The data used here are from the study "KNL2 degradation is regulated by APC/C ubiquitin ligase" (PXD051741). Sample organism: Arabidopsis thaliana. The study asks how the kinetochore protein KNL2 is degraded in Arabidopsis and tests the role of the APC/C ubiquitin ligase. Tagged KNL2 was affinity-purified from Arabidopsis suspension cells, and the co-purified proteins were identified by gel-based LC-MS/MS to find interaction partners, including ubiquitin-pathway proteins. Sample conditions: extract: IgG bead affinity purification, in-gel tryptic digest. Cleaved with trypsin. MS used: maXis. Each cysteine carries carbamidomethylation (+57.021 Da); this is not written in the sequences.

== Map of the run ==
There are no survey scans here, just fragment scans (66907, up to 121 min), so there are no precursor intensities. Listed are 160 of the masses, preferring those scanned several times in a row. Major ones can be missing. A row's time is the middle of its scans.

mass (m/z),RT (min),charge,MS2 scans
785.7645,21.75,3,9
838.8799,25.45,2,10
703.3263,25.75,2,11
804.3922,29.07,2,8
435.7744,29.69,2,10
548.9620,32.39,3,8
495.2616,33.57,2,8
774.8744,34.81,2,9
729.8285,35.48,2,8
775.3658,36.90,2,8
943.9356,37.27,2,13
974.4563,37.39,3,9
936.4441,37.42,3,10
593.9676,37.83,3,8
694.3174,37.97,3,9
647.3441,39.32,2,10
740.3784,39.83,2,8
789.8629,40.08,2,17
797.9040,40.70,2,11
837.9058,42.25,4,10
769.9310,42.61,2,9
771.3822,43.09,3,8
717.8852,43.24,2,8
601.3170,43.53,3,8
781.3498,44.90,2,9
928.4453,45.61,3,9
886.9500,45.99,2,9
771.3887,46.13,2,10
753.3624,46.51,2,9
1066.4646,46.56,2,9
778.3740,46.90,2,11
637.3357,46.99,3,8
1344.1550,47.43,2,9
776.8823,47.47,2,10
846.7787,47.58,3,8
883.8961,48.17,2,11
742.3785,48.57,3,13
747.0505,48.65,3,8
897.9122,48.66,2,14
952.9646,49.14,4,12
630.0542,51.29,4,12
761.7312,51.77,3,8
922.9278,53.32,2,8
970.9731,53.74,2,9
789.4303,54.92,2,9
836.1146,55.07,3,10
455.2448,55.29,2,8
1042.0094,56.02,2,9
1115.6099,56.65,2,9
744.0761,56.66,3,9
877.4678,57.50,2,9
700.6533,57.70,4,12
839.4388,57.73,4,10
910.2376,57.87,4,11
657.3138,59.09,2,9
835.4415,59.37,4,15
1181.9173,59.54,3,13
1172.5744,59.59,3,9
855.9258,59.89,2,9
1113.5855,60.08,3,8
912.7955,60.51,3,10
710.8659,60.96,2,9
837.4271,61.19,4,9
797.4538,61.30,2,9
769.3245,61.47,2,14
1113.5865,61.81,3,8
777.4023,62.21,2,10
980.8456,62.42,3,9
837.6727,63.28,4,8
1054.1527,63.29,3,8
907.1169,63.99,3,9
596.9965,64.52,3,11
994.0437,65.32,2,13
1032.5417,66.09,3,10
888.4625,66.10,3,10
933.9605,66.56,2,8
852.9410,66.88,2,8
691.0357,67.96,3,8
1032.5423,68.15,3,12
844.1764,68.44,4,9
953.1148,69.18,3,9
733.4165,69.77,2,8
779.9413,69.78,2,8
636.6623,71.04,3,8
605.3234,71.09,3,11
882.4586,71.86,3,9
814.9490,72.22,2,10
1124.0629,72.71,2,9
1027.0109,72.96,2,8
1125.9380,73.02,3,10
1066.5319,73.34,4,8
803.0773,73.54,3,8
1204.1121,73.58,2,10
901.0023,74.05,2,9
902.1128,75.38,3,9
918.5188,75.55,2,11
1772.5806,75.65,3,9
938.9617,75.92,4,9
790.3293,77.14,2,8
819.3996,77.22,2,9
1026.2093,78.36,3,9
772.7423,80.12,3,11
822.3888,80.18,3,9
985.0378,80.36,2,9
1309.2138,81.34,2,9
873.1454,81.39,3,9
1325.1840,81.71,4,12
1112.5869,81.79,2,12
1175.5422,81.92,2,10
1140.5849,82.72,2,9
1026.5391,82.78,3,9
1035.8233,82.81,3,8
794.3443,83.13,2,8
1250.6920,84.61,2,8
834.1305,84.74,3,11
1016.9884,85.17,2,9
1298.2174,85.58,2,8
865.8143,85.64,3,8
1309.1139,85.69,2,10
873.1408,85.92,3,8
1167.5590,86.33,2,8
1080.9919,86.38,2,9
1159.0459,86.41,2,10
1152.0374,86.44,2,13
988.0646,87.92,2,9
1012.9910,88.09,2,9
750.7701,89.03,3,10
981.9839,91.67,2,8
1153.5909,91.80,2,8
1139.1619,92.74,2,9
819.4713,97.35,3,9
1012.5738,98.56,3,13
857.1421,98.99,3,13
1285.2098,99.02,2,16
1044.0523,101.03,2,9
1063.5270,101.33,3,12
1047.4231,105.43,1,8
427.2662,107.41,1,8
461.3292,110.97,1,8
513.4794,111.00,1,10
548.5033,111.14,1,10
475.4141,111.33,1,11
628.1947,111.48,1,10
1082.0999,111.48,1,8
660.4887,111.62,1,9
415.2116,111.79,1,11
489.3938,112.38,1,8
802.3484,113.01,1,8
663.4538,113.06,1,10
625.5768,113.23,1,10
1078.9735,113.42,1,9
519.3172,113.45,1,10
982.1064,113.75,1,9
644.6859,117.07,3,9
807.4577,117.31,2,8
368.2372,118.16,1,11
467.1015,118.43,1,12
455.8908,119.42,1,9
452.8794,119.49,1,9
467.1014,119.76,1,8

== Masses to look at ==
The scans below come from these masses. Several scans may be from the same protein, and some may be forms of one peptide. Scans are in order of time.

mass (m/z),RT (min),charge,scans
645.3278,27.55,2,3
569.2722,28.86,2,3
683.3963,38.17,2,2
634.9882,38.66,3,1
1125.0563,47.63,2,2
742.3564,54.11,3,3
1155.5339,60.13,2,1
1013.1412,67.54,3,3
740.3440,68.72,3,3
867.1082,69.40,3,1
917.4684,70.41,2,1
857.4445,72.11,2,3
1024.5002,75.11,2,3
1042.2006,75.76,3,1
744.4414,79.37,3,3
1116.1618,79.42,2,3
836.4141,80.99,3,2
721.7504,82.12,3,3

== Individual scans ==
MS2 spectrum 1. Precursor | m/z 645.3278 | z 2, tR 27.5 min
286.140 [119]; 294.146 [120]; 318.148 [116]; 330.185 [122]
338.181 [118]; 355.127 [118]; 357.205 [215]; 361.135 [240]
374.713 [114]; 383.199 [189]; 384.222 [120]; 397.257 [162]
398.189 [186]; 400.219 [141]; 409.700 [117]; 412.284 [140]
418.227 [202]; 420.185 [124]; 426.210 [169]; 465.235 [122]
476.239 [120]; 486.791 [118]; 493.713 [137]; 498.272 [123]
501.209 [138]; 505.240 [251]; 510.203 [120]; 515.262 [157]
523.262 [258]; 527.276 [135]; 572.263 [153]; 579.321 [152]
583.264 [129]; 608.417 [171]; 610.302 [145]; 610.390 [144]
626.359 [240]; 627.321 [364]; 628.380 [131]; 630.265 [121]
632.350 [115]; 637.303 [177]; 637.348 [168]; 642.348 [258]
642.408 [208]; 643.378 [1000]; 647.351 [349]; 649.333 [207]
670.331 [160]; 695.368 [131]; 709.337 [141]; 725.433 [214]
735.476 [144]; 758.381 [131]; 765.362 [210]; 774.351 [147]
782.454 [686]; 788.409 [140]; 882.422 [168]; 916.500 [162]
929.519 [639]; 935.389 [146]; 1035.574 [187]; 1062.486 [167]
Fragment annotation: b4 at 361.135 | y3 at 397.257 | y7 at 725.433 | y8 at 782.454 | y9 at 929.519
Best hit: SGSEFGGGTLHIK (prob. 90%)
Protein: tRNA-uridine aminocarboxypropyltransferase (AT9943_LOCUS22198, A0A7G2FGA9)

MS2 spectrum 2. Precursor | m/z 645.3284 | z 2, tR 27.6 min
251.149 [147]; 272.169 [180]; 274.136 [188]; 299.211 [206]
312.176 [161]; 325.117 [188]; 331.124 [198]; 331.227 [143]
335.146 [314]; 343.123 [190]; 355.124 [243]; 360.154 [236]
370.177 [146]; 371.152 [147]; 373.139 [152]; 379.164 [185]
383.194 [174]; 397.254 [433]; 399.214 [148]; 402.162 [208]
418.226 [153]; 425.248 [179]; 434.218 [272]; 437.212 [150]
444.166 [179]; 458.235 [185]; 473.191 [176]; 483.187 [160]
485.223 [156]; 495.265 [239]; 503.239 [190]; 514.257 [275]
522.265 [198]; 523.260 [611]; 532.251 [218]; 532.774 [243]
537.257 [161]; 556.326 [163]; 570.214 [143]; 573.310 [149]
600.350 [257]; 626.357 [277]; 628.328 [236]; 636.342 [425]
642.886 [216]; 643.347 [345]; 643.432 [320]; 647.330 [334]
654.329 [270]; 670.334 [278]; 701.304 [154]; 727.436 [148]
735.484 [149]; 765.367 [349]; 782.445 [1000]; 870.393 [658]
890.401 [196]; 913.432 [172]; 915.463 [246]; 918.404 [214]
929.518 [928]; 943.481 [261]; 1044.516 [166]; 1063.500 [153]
The same precursor as scan 1 and at about the same time. The peaks in common include that scan's y3, y8 and y9.
Fragment annotation: b4-H2O at 343.123 | y3 at 397.254 | y11++ at 573.310 | y8 at 782.445 | y9 at 929.518
Best hit: SGSEFGGGTLHIK (prob. 90%)
Protein: tRNA-uridine aminocarboxypropyltransferase (AT9943_LOCUS22198, A0A7G2FGA9)

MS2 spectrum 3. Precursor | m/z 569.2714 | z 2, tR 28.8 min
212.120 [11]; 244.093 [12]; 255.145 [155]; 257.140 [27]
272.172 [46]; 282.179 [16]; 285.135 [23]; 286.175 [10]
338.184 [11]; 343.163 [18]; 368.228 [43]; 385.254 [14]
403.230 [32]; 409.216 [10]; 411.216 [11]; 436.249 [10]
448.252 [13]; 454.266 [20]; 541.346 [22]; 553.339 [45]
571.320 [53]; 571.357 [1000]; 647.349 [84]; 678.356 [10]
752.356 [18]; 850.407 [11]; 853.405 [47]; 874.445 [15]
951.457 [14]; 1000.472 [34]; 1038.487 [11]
Fragment annotation: a2 at 257.140 | b2 at 285.135 | y3 at 403.230 | y6 at 752.356 | y7 at 853.405 | y8 at 1000.472
Best hit: HFTAYDLDR (prob. 90%)
Protein: Probable beta-D-xylosidase 7 (BXL7, Q9SGZ5)

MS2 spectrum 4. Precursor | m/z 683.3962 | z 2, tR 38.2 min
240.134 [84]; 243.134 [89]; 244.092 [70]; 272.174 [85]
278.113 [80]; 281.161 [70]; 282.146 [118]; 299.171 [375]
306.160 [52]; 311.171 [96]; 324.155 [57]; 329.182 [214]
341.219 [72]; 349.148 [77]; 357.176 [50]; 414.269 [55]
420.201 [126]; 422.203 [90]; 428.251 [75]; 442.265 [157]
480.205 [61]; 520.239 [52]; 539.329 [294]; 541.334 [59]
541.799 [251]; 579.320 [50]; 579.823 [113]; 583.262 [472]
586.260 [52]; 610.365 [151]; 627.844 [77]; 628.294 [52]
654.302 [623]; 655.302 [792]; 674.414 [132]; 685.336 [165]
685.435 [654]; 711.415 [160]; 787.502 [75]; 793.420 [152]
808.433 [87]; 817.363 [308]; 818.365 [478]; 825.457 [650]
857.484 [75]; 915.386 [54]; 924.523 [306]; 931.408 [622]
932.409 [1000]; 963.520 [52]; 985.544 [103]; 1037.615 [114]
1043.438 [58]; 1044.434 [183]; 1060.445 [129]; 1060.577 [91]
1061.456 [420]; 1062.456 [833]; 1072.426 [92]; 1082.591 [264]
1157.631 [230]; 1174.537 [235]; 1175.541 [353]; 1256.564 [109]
Fragment annotation: y2 at 272.174 | b3-H2O at 311.171 | b3 at 329.182 | a4 at 414.269 | b4 at 442.265 | y5 at 539.329 | b5 at 541.334 | y6 at 610.365 | y7 at 711.415 | y8-NH3 at 808.433 | y8 at 825.457 | b10-H2O at 963.520 | y10 at 1037.615
Best hit: ISQLVNTAPGIPR (prob. 99%)
Protein: Probable beta-D-xylosidase 7 (BXL7, Q9SGZ5)

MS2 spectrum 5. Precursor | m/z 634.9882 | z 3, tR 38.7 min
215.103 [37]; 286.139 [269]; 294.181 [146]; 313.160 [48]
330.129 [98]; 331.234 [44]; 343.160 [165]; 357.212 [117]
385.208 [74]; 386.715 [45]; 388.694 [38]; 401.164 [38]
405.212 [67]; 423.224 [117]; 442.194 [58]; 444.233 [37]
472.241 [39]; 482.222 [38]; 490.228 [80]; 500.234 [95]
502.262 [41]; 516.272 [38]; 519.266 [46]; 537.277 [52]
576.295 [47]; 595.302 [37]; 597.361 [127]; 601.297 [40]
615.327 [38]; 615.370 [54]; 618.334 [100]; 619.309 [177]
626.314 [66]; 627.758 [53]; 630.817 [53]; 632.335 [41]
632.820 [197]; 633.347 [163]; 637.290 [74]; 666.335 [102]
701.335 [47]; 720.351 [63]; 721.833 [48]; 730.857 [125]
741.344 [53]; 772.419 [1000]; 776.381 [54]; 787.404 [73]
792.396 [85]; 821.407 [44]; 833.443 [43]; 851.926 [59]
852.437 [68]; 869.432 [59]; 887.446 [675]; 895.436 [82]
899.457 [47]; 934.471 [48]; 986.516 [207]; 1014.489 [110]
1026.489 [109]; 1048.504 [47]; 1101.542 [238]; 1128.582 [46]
Fragment annotation: y9-NH3++ at 472.241 | y10++ at 516.272 | y12++ at 595.302 | y13++ at 630.817 | y14++ at 666.335 | y15++ at 730.857 | y16++ at 787.404 | y17++ at 851.926 | y18++ at 895.436 | y10-NH3 at 1014.489 | y11-NH3 at 1101.542
Best hit: LSELEAAASAVSDGSSRPR (prob. 90%)
Protein: F28J9.12 protein (F28J9.12, Q9S9R7)

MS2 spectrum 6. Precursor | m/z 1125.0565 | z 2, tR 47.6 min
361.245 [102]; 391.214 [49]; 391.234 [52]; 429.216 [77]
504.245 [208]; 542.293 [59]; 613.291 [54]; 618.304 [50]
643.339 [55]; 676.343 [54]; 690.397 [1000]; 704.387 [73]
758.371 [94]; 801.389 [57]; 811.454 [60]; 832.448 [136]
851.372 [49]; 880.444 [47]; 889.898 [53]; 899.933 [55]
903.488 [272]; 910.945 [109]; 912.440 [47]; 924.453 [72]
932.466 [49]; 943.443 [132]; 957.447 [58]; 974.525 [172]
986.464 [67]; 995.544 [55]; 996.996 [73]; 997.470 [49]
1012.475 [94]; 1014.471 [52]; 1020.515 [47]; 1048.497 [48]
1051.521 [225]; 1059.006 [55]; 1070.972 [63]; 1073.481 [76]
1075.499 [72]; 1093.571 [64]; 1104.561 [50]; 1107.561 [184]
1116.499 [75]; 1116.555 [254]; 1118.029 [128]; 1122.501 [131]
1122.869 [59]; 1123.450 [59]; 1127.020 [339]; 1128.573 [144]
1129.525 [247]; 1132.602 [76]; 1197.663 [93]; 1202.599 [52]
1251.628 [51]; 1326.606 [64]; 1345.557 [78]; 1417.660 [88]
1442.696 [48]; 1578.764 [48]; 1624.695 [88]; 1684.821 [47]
Fragment annotation: y3 at 361.245 | b3 at 429.216 | b4 at 542.293 | y7 at 704.387 | b6 at 758.371 | y8 at 832.448 | y9 at 903.488 | y19++ at 910.945 | b8 at 943.443 | y10 at 974.525 | b9-H2O at 1012.475 | y21-H2O++ at 1051.521 | precursor-NH3++ at 1116.555 | y12 at 1132.602 | y13-NH3 at 1202.599 | b14 at 1417.660 | y17 at 1578.764
Best hit: EWLLESNASSSAAAQNASATIK (prob. 99%)
Protein: Zinc finger BED domain-containing protein DAYSLEEPER (HAT, Q9M2N5)

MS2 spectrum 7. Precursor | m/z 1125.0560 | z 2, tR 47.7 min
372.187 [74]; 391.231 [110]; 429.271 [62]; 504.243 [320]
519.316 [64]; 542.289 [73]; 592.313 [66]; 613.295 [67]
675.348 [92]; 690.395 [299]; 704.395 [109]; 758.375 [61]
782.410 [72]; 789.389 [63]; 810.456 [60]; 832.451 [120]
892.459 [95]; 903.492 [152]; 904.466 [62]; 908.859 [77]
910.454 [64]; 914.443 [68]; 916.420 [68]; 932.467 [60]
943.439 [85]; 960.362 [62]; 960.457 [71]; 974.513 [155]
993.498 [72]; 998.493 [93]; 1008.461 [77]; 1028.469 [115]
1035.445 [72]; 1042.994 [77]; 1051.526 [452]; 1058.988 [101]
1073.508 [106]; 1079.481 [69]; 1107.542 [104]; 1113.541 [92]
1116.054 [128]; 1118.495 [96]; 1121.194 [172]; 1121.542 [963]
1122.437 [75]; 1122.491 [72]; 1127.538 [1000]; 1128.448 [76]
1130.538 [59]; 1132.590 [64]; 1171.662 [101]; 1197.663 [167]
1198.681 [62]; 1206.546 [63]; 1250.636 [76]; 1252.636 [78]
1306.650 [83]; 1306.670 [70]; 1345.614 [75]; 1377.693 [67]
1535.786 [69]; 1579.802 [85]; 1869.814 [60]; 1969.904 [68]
The same precursor as scan 6 and at about the same time. The peaks in common include that scan's b4, b6, b8, y7, y8, y9, y10 and y12.
Fragment annotation: y5 at 519.316 | b4 at 542.289 | y7 at 704.395 | b6 at 758.375 | y8 at 832.451 | y9 at 903.492 | b8 at 943.439 | y10 at 974.513 | y21-H2O++ at 1051.526 | precursor-H2O++ at 1116.054 | y12 at 1132.590 | y14 at 1306.650 | y15 at 1377.693
Best hit: EWLLESNASSSAAAQNASATIK (prob. 90%)
Protein: Zinc finger BED domain-containing protein DAYSLEEPER (HAT, Q9M2N5)

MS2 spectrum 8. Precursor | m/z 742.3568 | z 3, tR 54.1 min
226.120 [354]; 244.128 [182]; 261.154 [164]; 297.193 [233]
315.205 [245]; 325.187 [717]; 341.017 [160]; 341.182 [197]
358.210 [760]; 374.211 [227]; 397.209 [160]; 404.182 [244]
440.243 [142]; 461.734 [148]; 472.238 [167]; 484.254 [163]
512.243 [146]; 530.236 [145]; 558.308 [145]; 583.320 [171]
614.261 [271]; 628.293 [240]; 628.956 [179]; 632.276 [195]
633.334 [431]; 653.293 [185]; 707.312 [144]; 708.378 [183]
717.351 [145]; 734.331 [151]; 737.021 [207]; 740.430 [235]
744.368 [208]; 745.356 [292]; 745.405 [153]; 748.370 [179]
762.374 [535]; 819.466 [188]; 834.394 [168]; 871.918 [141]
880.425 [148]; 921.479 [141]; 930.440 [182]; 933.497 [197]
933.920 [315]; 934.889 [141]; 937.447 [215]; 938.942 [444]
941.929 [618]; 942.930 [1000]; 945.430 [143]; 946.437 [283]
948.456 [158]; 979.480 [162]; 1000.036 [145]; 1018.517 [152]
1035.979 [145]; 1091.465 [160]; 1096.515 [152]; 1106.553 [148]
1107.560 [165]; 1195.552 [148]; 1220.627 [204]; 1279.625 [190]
Fragment annotation: no assignments
Best hit: no peptide assigned

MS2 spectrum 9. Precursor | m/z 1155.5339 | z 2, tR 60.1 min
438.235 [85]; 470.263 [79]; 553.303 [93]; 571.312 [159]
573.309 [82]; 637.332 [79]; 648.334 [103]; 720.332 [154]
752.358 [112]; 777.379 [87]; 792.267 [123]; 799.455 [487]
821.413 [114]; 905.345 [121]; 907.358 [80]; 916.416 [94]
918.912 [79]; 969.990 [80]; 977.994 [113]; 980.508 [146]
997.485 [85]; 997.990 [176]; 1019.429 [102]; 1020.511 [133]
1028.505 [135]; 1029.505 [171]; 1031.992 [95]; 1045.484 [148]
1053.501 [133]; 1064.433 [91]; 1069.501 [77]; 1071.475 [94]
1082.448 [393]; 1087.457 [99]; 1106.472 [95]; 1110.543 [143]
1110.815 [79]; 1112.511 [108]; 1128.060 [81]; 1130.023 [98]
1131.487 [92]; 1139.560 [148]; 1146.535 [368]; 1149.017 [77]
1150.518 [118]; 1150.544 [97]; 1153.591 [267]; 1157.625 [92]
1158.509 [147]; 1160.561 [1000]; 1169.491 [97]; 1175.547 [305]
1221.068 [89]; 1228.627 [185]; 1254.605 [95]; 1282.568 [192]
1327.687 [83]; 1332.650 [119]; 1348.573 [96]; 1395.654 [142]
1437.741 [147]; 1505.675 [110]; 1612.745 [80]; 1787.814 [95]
Fragment annotation: y4 at 438.235 | y6 at 637.332 | y7 at 752.358 | y9 at 1028.505 | y9 iso1 at 1029.505 | y19++ at 1045.484 | b10-H2O at 1064.433 | b10 at 1082.448 | precursor-H2O++ at 1146.535 | b11 at 1169.491 | y11 at 1228.627 | b12 at 1282.568 | y12 at 1327.687 | b13 at 1395.654
Best hit: GYITSDCDAVSIIYDAQGYAK (prob. 90%)
Protein: Probable beta-D-xylosidase 7 (BXL7, Q9SGZ5)

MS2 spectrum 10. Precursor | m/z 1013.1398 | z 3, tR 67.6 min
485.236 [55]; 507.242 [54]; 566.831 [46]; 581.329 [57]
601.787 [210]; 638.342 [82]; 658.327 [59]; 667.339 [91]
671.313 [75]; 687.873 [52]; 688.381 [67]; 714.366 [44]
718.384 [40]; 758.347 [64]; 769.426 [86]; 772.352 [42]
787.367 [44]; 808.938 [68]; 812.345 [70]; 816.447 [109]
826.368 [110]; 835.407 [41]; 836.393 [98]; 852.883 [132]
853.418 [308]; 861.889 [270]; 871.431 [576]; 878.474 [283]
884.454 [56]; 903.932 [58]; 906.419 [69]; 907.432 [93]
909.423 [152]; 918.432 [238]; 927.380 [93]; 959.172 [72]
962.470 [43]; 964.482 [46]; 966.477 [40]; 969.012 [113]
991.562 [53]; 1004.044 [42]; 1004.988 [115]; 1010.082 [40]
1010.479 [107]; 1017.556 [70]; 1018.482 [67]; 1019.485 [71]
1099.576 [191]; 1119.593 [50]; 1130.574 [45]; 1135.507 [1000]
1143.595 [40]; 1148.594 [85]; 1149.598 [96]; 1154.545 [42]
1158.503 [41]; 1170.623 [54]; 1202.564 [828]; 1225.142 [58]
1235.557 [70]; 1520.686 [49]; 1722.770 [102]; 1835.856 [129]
Fragment annotation: y12++ at 601.787 | y13++ at 658.327 | b14++ at 826.368 | b15-H2O++ at 852.883 | b15++ at 861.889 | b16-H2O++ at 909.423 | b16++ at 918.432 | b18++ at 1010.479 | y10 at 1018.482 | y10 iso1 at 1019.485 | y12 at 1202.564 | b13 at 1520.686 | b15 at 1722.770 | b16 at 1835.856
Best hit: TVDDGIHELFTEYMALPSPQNTTSEGGK (prob. 60%) or another sequence or form (prob. 40%)
Protein: Zinc finger BED domain-containing protein DAYSLEEPER (HAT, Q9M2N5), if the peptide is right

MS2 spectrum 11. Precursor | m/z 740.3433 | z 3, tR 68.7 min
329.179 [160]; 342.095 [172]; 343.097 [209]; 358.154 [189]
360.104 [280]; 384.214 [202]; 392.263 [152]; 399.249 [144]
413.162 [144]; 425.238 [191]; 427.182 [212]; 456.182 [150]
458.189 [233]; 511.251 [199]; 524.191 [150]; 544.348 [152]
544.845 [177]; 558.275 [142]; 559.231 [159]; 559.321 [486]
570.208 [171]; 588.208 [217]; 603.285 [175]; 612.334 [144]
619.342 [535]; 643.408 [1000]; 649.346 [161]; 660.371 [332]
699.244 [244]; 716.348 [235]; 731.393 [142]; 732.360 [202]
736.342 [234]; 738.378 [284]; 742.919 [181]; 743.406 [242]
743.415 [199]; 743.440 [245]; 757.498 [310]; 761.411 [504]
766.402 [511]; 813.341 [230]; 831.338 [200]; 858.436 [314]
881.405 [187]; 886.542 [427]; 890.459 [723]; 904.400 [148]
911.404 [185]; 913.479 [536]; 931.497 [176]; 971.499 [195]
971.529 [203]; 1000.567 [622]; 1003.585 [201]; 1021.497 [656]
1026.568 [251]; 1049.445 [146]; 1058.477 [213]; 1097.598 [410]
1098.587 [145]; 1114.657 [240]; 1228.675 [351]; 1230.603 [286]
Fragment annotation: y9++ at 511.251 | b6 at 559.231 | y5 at 559.321 | y6 at 660.371 | y7-H2O at 743.406 | y7 at 761.411 | y8 at 890.459 | y9 at 1021.497
Best hit: ADGLSDFDTYIMETTGQNLK (prob. 90%)
Protein: Zinc finger BED domain-containing protein DAYSLEEPER (HAT, Q9M2N5)

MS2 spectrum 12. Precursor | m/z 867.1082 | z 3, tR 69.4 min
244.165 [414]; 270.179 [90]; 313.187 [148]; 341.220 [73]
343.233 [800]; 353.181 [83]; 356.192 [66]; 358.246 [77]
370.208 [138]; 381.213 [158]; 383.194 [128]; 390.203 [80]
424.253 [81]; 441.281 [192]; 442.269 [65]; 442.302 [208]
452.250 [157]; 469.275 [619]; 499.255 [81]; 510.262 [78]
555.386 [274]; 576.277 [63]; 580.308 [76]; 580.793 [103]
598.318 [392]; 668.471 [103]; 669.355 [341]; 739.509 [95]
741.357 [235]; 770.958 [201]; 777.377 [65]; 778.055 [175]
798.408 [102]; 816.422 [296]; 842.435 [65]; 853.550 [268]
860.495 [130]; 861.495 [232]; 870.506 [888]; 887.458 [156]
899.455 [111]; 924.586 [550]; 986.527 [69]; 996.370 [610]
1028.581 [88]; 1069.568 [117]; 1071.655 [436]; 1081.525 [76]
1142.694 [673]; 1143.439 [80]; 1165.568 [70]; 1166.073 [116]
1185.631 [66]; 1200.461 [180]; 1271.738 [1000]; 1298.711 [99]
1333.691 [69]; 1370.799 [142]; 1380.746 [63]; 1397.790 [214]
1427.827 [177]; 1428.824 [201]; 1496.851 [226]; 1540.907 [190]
Fragment annotation: b3 at 270.179 | y4 at 442.269 | y9++ at 452.250 | y21+++ at 777.377 | y16++ at 842.435 | y19++ at 1081.525 | y21++ at 1165.568 | y21++ iso1 at 1166.073
Best hit: LGVPAYEWWSEALHGVAYAGPGIR (prob. 60%) or another sequence or form (prob. 40%)
Protein: Probable beta-D-xylosidase 7 (BXL7, Q9SGZ5), if the peptide is right

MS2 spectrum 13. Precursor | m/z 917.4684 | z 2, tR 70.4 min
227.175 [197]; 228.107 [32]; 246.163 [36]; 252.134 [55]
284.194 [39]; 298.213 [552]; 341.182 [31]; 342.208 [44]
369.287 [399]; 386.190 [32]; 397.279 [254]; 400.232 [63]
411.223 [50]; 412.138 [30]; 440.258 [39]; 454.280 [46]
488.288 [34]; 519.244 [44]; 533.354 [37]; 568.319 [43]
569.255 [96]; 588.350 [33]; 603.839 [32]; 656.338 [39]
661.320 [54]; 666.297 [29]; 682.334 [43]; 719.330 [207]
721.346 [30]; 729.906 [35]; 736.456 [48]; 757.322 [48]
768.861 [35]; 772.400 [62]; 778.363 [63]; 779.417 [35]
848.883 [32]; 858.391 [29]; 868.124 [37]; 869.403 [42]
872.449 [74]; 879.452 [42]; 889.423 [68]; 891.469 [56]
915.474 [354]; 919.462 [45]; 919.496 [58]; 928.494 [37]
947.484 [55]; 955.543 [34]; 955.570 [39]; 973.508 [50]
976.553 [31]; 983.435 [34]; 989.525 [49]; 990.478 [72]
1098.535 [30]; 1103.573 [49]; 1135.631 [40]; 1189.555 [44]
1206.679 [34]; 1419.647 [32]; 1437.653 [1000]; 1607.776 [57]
Fragment annotation: b2 at 227.175 | internal LAV at 284.194 | b3 at 298.213 | a4 at 369.287 | b4 at 397.279 | y5 at 569.255 | y6 at 682.334 | y12++ at 719.330 | b7 at 736.456 | y13++ at 768.861 | y8 at 983.435 | y12-H2O at 1419.647 | y12 at 1437.653 | y14 at 1607.776
Best hit: LLAVPELDDWIYSDGK (prob. 90%)
Protein: tRNA-uridine aminocarboxypropyltransferase (AT9943_LOCUS22198, A0A7G2FGA9)
Likely also present: APIEPIASVSVAAPTAAVLTVEAAAGDEK (3+, m/z 916.83): b4 at 411.223 | y9 at 889.423 | y10 at 990.478 | b12 at 1135.631

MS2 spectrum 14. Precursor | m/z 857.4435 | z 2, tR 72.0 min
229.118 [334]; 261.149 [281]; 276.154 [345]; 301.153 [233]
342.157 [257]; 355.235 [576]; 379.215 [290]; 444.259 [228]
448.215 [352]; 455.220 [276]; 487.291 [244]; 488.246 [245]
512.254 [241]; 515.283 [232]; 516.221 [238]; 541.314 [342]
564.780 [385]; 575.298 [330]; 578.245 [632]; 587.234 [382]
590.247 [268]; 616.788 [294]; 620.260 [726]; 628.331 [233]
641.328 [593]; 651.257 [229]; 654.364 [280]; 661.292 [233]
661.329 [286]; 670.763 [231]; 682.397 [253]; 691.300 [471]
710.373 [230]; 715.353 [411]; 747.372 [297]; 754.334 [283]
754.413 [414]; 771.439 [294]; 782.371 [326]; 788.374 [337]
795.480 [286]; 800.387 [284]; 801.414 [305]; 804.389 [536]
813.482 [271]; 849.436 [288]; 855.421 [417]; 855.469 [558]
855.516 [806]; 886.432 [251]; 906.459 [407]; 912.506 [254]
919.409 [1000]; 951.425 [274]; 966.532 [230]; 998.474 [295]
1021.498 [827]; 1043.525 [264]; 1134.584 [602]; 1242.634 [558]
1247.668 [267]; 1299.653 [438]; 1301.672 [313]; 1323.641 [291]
Fragment annotation: y4 at 448.215 | y11-NH3++ at 564.780 | y6 at 620.260 | y13-H2O++ at 641.328 | b7 at 682.397 | y7 at 691.300 | b8 at 795.480 | y8 at 804.389 | y9 at 919.409 | y12 at 1242.634 | y13 at 1299.653
Best hit: LGLMGPLIDLAGN[Deamidated]GTDR (prob. 98%)
Protein: U-box domain-containing protein 13 (PUB13, Q9SNC6)

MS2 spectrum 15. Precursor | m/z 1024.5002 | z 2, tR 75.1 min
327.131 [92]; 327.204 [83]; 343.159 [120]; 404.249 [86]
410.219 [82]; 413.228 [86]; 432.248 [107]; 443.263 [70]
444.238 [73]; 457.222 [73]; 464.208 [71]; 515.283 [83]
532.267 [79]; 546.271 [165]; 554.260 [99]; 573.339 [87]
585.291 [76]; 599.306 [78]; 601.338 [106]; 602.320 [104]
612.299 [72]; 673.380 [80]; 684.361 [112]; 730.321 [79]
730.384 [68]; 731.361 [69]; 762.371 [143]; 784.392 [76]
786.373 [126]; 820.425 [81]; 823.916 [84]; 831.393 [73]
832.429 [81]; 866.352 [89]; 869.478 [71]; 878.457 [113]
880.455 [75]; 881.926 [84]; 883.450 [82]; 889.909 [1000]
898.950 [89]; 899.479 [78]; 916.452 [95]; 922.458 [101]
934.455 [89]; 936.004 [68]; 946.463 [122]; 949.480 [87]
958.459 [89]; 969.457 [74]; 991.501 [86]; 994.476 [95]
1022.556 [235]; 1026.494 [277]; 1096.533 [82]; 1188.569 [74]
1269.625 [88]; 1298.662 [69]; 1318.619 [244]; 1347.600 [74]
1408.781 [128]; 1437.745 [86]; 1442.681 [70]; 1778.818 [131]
Fragment annotation: y5 at 546.271 | a6 at 573.339 | b6 at 601.338 | b7 at 730.384 | y15++ at 889.909 | b8 at 916.452 | y9 at 946.463 | b11 at 1318.619 | y15 at 1778.818
Best hit: LGVPAYEWWSEALHGVAY (prob. 90%)
Protein: Probable beta-D-xylosidase 7 (BXL7, Q9SGZ5)

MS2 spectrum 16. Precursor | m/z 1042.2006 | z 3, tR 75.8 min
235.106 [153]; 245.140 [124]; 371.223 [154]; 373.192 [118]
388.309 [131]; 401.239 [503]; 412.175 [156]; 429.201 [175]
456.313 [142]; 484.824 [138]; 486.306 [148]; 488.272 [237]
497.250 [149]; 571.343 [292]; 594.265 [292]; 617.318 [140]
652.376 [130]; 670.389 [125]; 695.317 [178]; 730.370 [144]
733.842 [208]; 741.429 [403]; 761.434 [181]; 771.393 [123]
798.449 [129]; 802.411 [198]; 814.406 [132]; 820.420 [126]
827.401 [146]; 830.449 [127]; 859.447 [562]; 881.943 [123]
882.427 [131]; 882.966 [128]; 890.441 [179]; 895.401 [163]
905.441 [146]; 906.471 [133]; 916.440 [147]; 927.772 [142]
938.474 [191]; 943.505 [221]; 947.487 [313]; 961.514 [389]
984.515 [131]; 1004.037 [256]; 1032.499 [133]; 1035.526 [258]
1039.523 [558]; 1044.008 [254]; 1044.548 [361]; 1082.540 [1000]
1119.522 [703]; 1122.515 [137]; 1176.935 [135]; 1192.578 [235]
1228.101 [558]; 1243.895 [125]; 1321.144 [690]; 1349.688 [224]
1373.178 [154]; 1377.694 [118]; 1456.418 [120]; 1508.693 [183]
Fragment annotation: b4 at 371.223 | b6-H2O at 652.376 | b6 at 670.389 | b7 at 741.429 | b8 at 798.449 | b9-H2O at 943.505 | b9 at 961.514 | y22++ at 1082.540 | y24++ at 1192.578 | y25++ at 1228.101 | y26++ at 1321.144 | y27++ at 1377.694
Best hit: IGSIIWAGYPGEAGGIAISEIIFGDHNPGGR (prob. 60%) or another sequence or form (prob. 40%)
Protein: Probable beta-D-xylosidase 7 (BXL7, Q9SGZ5), if the peptide is right

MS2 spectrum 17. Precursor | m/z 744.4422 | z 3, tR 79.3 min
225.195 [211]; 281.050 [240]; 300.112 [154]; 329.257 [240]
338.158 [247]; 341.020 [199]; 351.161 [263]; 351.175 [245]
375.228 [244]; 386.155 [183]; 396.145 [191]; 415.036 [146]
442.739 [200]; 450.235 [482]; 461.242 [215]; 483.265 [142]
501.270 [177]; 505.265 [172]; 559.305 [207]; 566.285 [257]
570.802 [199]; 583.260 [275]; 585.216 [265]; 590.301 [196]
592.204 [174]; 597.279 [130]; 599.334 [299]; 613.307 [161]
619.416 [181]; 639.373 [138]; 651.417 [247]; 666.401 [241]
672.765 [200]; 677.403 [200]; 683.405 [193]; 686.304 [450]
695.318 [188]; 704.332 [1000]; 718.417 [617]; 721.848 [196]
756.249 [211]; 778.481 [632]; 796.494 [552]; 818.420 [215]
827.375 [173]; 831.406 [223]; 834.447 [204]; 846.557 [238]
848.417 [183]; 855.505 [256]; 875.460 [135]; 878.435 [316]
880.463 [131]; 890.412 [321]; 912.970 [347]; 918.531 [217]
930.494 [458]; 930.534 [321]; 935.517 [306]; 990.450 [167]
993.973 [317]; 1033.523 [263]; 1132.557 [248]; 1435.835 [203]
Fragment annotation: y4 at 461.242 | y5 at 590.301 | internal PPLVVL at 619.416 | b8 at 683.405 | y6 at 704.332 | y13++ at 718.417 | b9-H2O at 778.481 | b9 at 796.494 | y8 at 930.494 | y13 at 1435.835
Best hit: VTIGALGAIPPLVVLLNEGTQR (prob. 90%)
Protein: U-box domain-containing protein 13 (PUB13, Q9SNC6)

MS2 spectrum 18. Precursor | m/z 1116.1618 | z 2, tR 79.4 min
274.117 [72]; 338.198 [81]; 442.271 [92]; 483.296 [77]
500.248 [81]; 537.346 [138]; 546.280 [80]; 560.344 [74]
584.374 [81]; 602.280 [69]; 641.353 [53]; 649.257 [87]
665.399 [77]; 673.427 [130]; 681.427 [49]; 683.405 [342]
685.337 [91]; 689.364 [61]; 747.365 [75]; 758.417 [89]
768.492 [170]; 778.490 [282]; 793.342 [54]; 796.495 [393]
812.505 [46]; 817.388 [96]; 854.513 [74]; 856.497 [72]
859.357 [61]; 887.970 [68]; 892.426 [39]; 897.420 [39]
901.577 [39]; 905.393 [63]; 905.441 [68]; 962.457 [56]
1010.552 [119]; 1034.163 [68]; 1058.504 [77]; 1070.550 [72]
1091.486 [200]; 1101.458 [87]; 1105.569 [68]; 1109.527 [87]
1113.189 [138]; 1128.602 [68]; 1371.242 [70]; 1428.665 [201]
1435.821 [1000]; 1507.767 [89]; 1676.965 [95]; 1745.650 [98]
The same neutral mass as scan 17, in a different charge state and at about the same time. Recurring here: scan 17's b8, b9 and y13.
Fragment annotation: b5 at 442.271 | b6-H2O at 537.346 | b8-H2O at 665.399 | b8 at 683.405 | a9 at 768.492 | b9-H2O at 778.490 | b9 at 796.495 | y13 at 1435.821 | y16 at 1676.965
Best hit: VTIGALGAIPPLVVLLNEGTQR (prob. 60%) or another sequence or form (prob. 40%)
Protein: U-box domain-containing protein 13 (PUB13, Q9SNC6), if the peptide is right

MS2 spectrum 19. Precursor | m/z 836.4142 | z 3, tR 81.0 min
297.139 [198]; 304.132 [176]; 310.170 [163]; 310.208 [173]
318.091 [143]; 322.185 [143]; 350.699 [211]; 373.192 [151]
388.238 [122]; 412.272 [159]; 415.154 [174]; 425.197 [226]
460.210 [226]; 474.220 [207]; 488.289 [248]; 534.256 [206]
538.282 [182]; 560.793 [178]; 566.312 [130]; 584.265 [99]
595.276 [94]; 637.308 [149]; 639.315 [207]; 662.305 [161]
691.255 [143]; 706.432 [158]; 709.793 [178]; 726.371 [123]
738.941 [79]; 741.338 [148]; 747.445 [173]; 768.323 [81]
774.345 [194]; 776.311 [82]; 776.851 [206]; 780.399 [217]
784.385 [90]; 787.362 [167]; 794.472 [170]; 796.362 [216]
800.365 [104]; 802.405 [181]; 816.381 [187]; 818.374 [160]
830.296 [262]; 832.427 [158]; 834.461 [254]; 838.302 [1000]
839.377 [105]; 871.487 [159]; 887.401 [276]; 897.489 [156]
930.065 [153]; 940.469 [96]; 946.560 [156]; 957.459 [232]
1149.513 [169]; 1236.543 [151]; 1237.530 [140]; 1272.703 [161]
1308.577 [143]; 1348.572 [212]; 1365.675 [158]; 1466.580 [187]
Fragment annotation: y2 at 322.185 | y4 at 637.308 | b8-H2O at 784.385 | y5 at 800.365 | b8 at 802.405 | y6 at 887.401 | b9-H2O at 897.489 | y8 at 1149.513 | y9 at 1236.543
Best hit: AATSFPQVILTAASFDSYEWFR (prob. 90%)
Protein: Probable beta-D-xylosidase 7 (BXL7, Q9SGZ5)

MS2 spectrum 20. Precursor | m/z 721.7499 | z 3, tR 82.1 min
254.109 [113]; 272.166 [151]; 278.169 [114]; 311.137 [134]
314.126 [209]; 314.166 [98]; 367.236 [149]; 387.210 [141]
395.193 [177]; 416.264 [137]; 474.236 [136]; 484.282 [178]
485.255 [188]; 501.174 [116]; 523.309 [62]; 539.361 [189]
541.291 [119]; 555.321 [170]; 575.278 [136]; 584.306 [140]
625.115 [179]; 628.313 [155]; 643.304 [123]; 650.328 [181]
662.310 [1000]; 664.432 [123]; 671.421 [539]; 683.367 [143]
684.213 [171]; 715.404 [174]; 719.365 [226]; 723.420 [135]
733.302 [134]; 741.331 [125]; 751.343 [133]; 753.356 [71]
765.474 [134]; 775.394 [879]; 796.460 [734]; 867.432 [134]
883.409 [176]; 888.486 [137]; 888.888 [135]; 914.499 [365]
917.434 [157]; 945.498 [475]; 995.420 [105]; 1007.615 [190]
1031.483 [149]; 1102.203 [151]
Fragment annotation: y4 at 474.236 | b5 at 484.282 | b6 at 555.321 | y5 at 575.278 | y6 at 662.310 | b8 at 683.367 | y7 at 775.394 | b9 at 796.460 | y8 at 888.486 | y9 at 945.498
Best hit: VAIAEAGAIPLLVGLLSTPDSR (prob. 90%)
Protein: U-box domain-containing protein 13 (PUB13, Q9SNC6)

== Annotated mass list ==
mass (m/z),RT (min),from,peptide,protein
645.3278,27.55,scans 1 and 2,SGSEFGGGTLHIK,tRNA-uridine aminocarboxypropyltransferase (A0A7G2FGA9)
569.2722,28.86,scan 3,HFTAYDLDR,BXL7
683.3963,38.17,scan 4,ISQLVNTAPGIPR,BXL7
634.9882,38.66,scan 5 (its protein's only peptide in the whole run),LSELEAAASAVSDGSSRPR,F28J9.12 (rests on one peptide)
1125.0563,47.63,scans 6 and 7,EWLLESNASSSAAAQNASATIK,HAT
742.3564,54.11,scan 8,unknown,-
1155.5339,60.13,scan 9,GYITSDCDAVSIIYDAQGYAK,BXL7
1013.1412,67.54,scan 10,TVDDGIHELFTEYMALPSPQNTTSEGGK (uncertain),"HAT, if the peptide is right"
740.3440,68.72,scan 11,ADGLSDFDTYIMETTGQNLK,HAT
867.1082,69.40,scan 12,LGVPAYEWWSEALHGVAYAGPGIR (uncertain),"BXL7, if the peptide is right"
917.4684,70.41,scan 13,LLAVPELDDWIYSDGK,tRNA-uridine aminocarboxypropyltransferase (A0A7G2FGA9)
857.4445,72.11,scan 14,LGLMGPLIDLAGN[Deamidated]GTDR,PUB13
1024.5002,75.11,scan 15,LGVPAYEWWSEALHGVAY,BXL7
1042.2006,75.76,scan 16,IGSIIWAGYPGEAGGIAISEIIFGDHNPGGR (uncertain),"BXL7, if the peptide is right"
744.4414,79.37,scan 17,VTIGALGAIPPLVVLLNEGTQR,PUB13
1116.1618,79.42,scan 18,VTIGALGAIPPLVVLLNEGTQR (uncertain),"PUB13, if the peptide is right"
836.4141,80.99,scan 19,AATSFPQVILTAASFDSYEWFR,BXL7
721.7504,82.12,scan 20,VAIAEAGAIPLLVGLLSTPDSR,PUB13

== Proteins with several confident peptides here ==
- Scans 1, 2 and 13: 2 peptides of tRNA-uridine aminocarboxypropyltransferase (AT9943_LOCUS22198, A0A7G2FGA9). These scans cover residues 99-111 and 414-429 of its 1192 residues.
- Scans 3, 4, 9, 15 and 19: 5 peptides of Probable beta-D-xylosidase 7 (BXL7, Q9SGZ5). These scans cover residues 62-92, 105-126, 210-218 and 287-307 of its 767 residues. Scans 12 and 16 may belong here too.
- Scans 6, 7 and 11: 2 peptides of Zinc finger BED domain-containing protein DAYSLEEPER (HAT, Q9M2N5). These scans cover residues 571-590 and 672-693 of its 696 residues. Scan 10 may belong here too.
- Scans 14, 17 and 20: 3 peptides of U-box domain-containing protein 13 (PUB13, Q9SNC6). These scans cover residues 388-409, 470-491 and 599-615 of its 660 residues. Scan 18 may belong here too.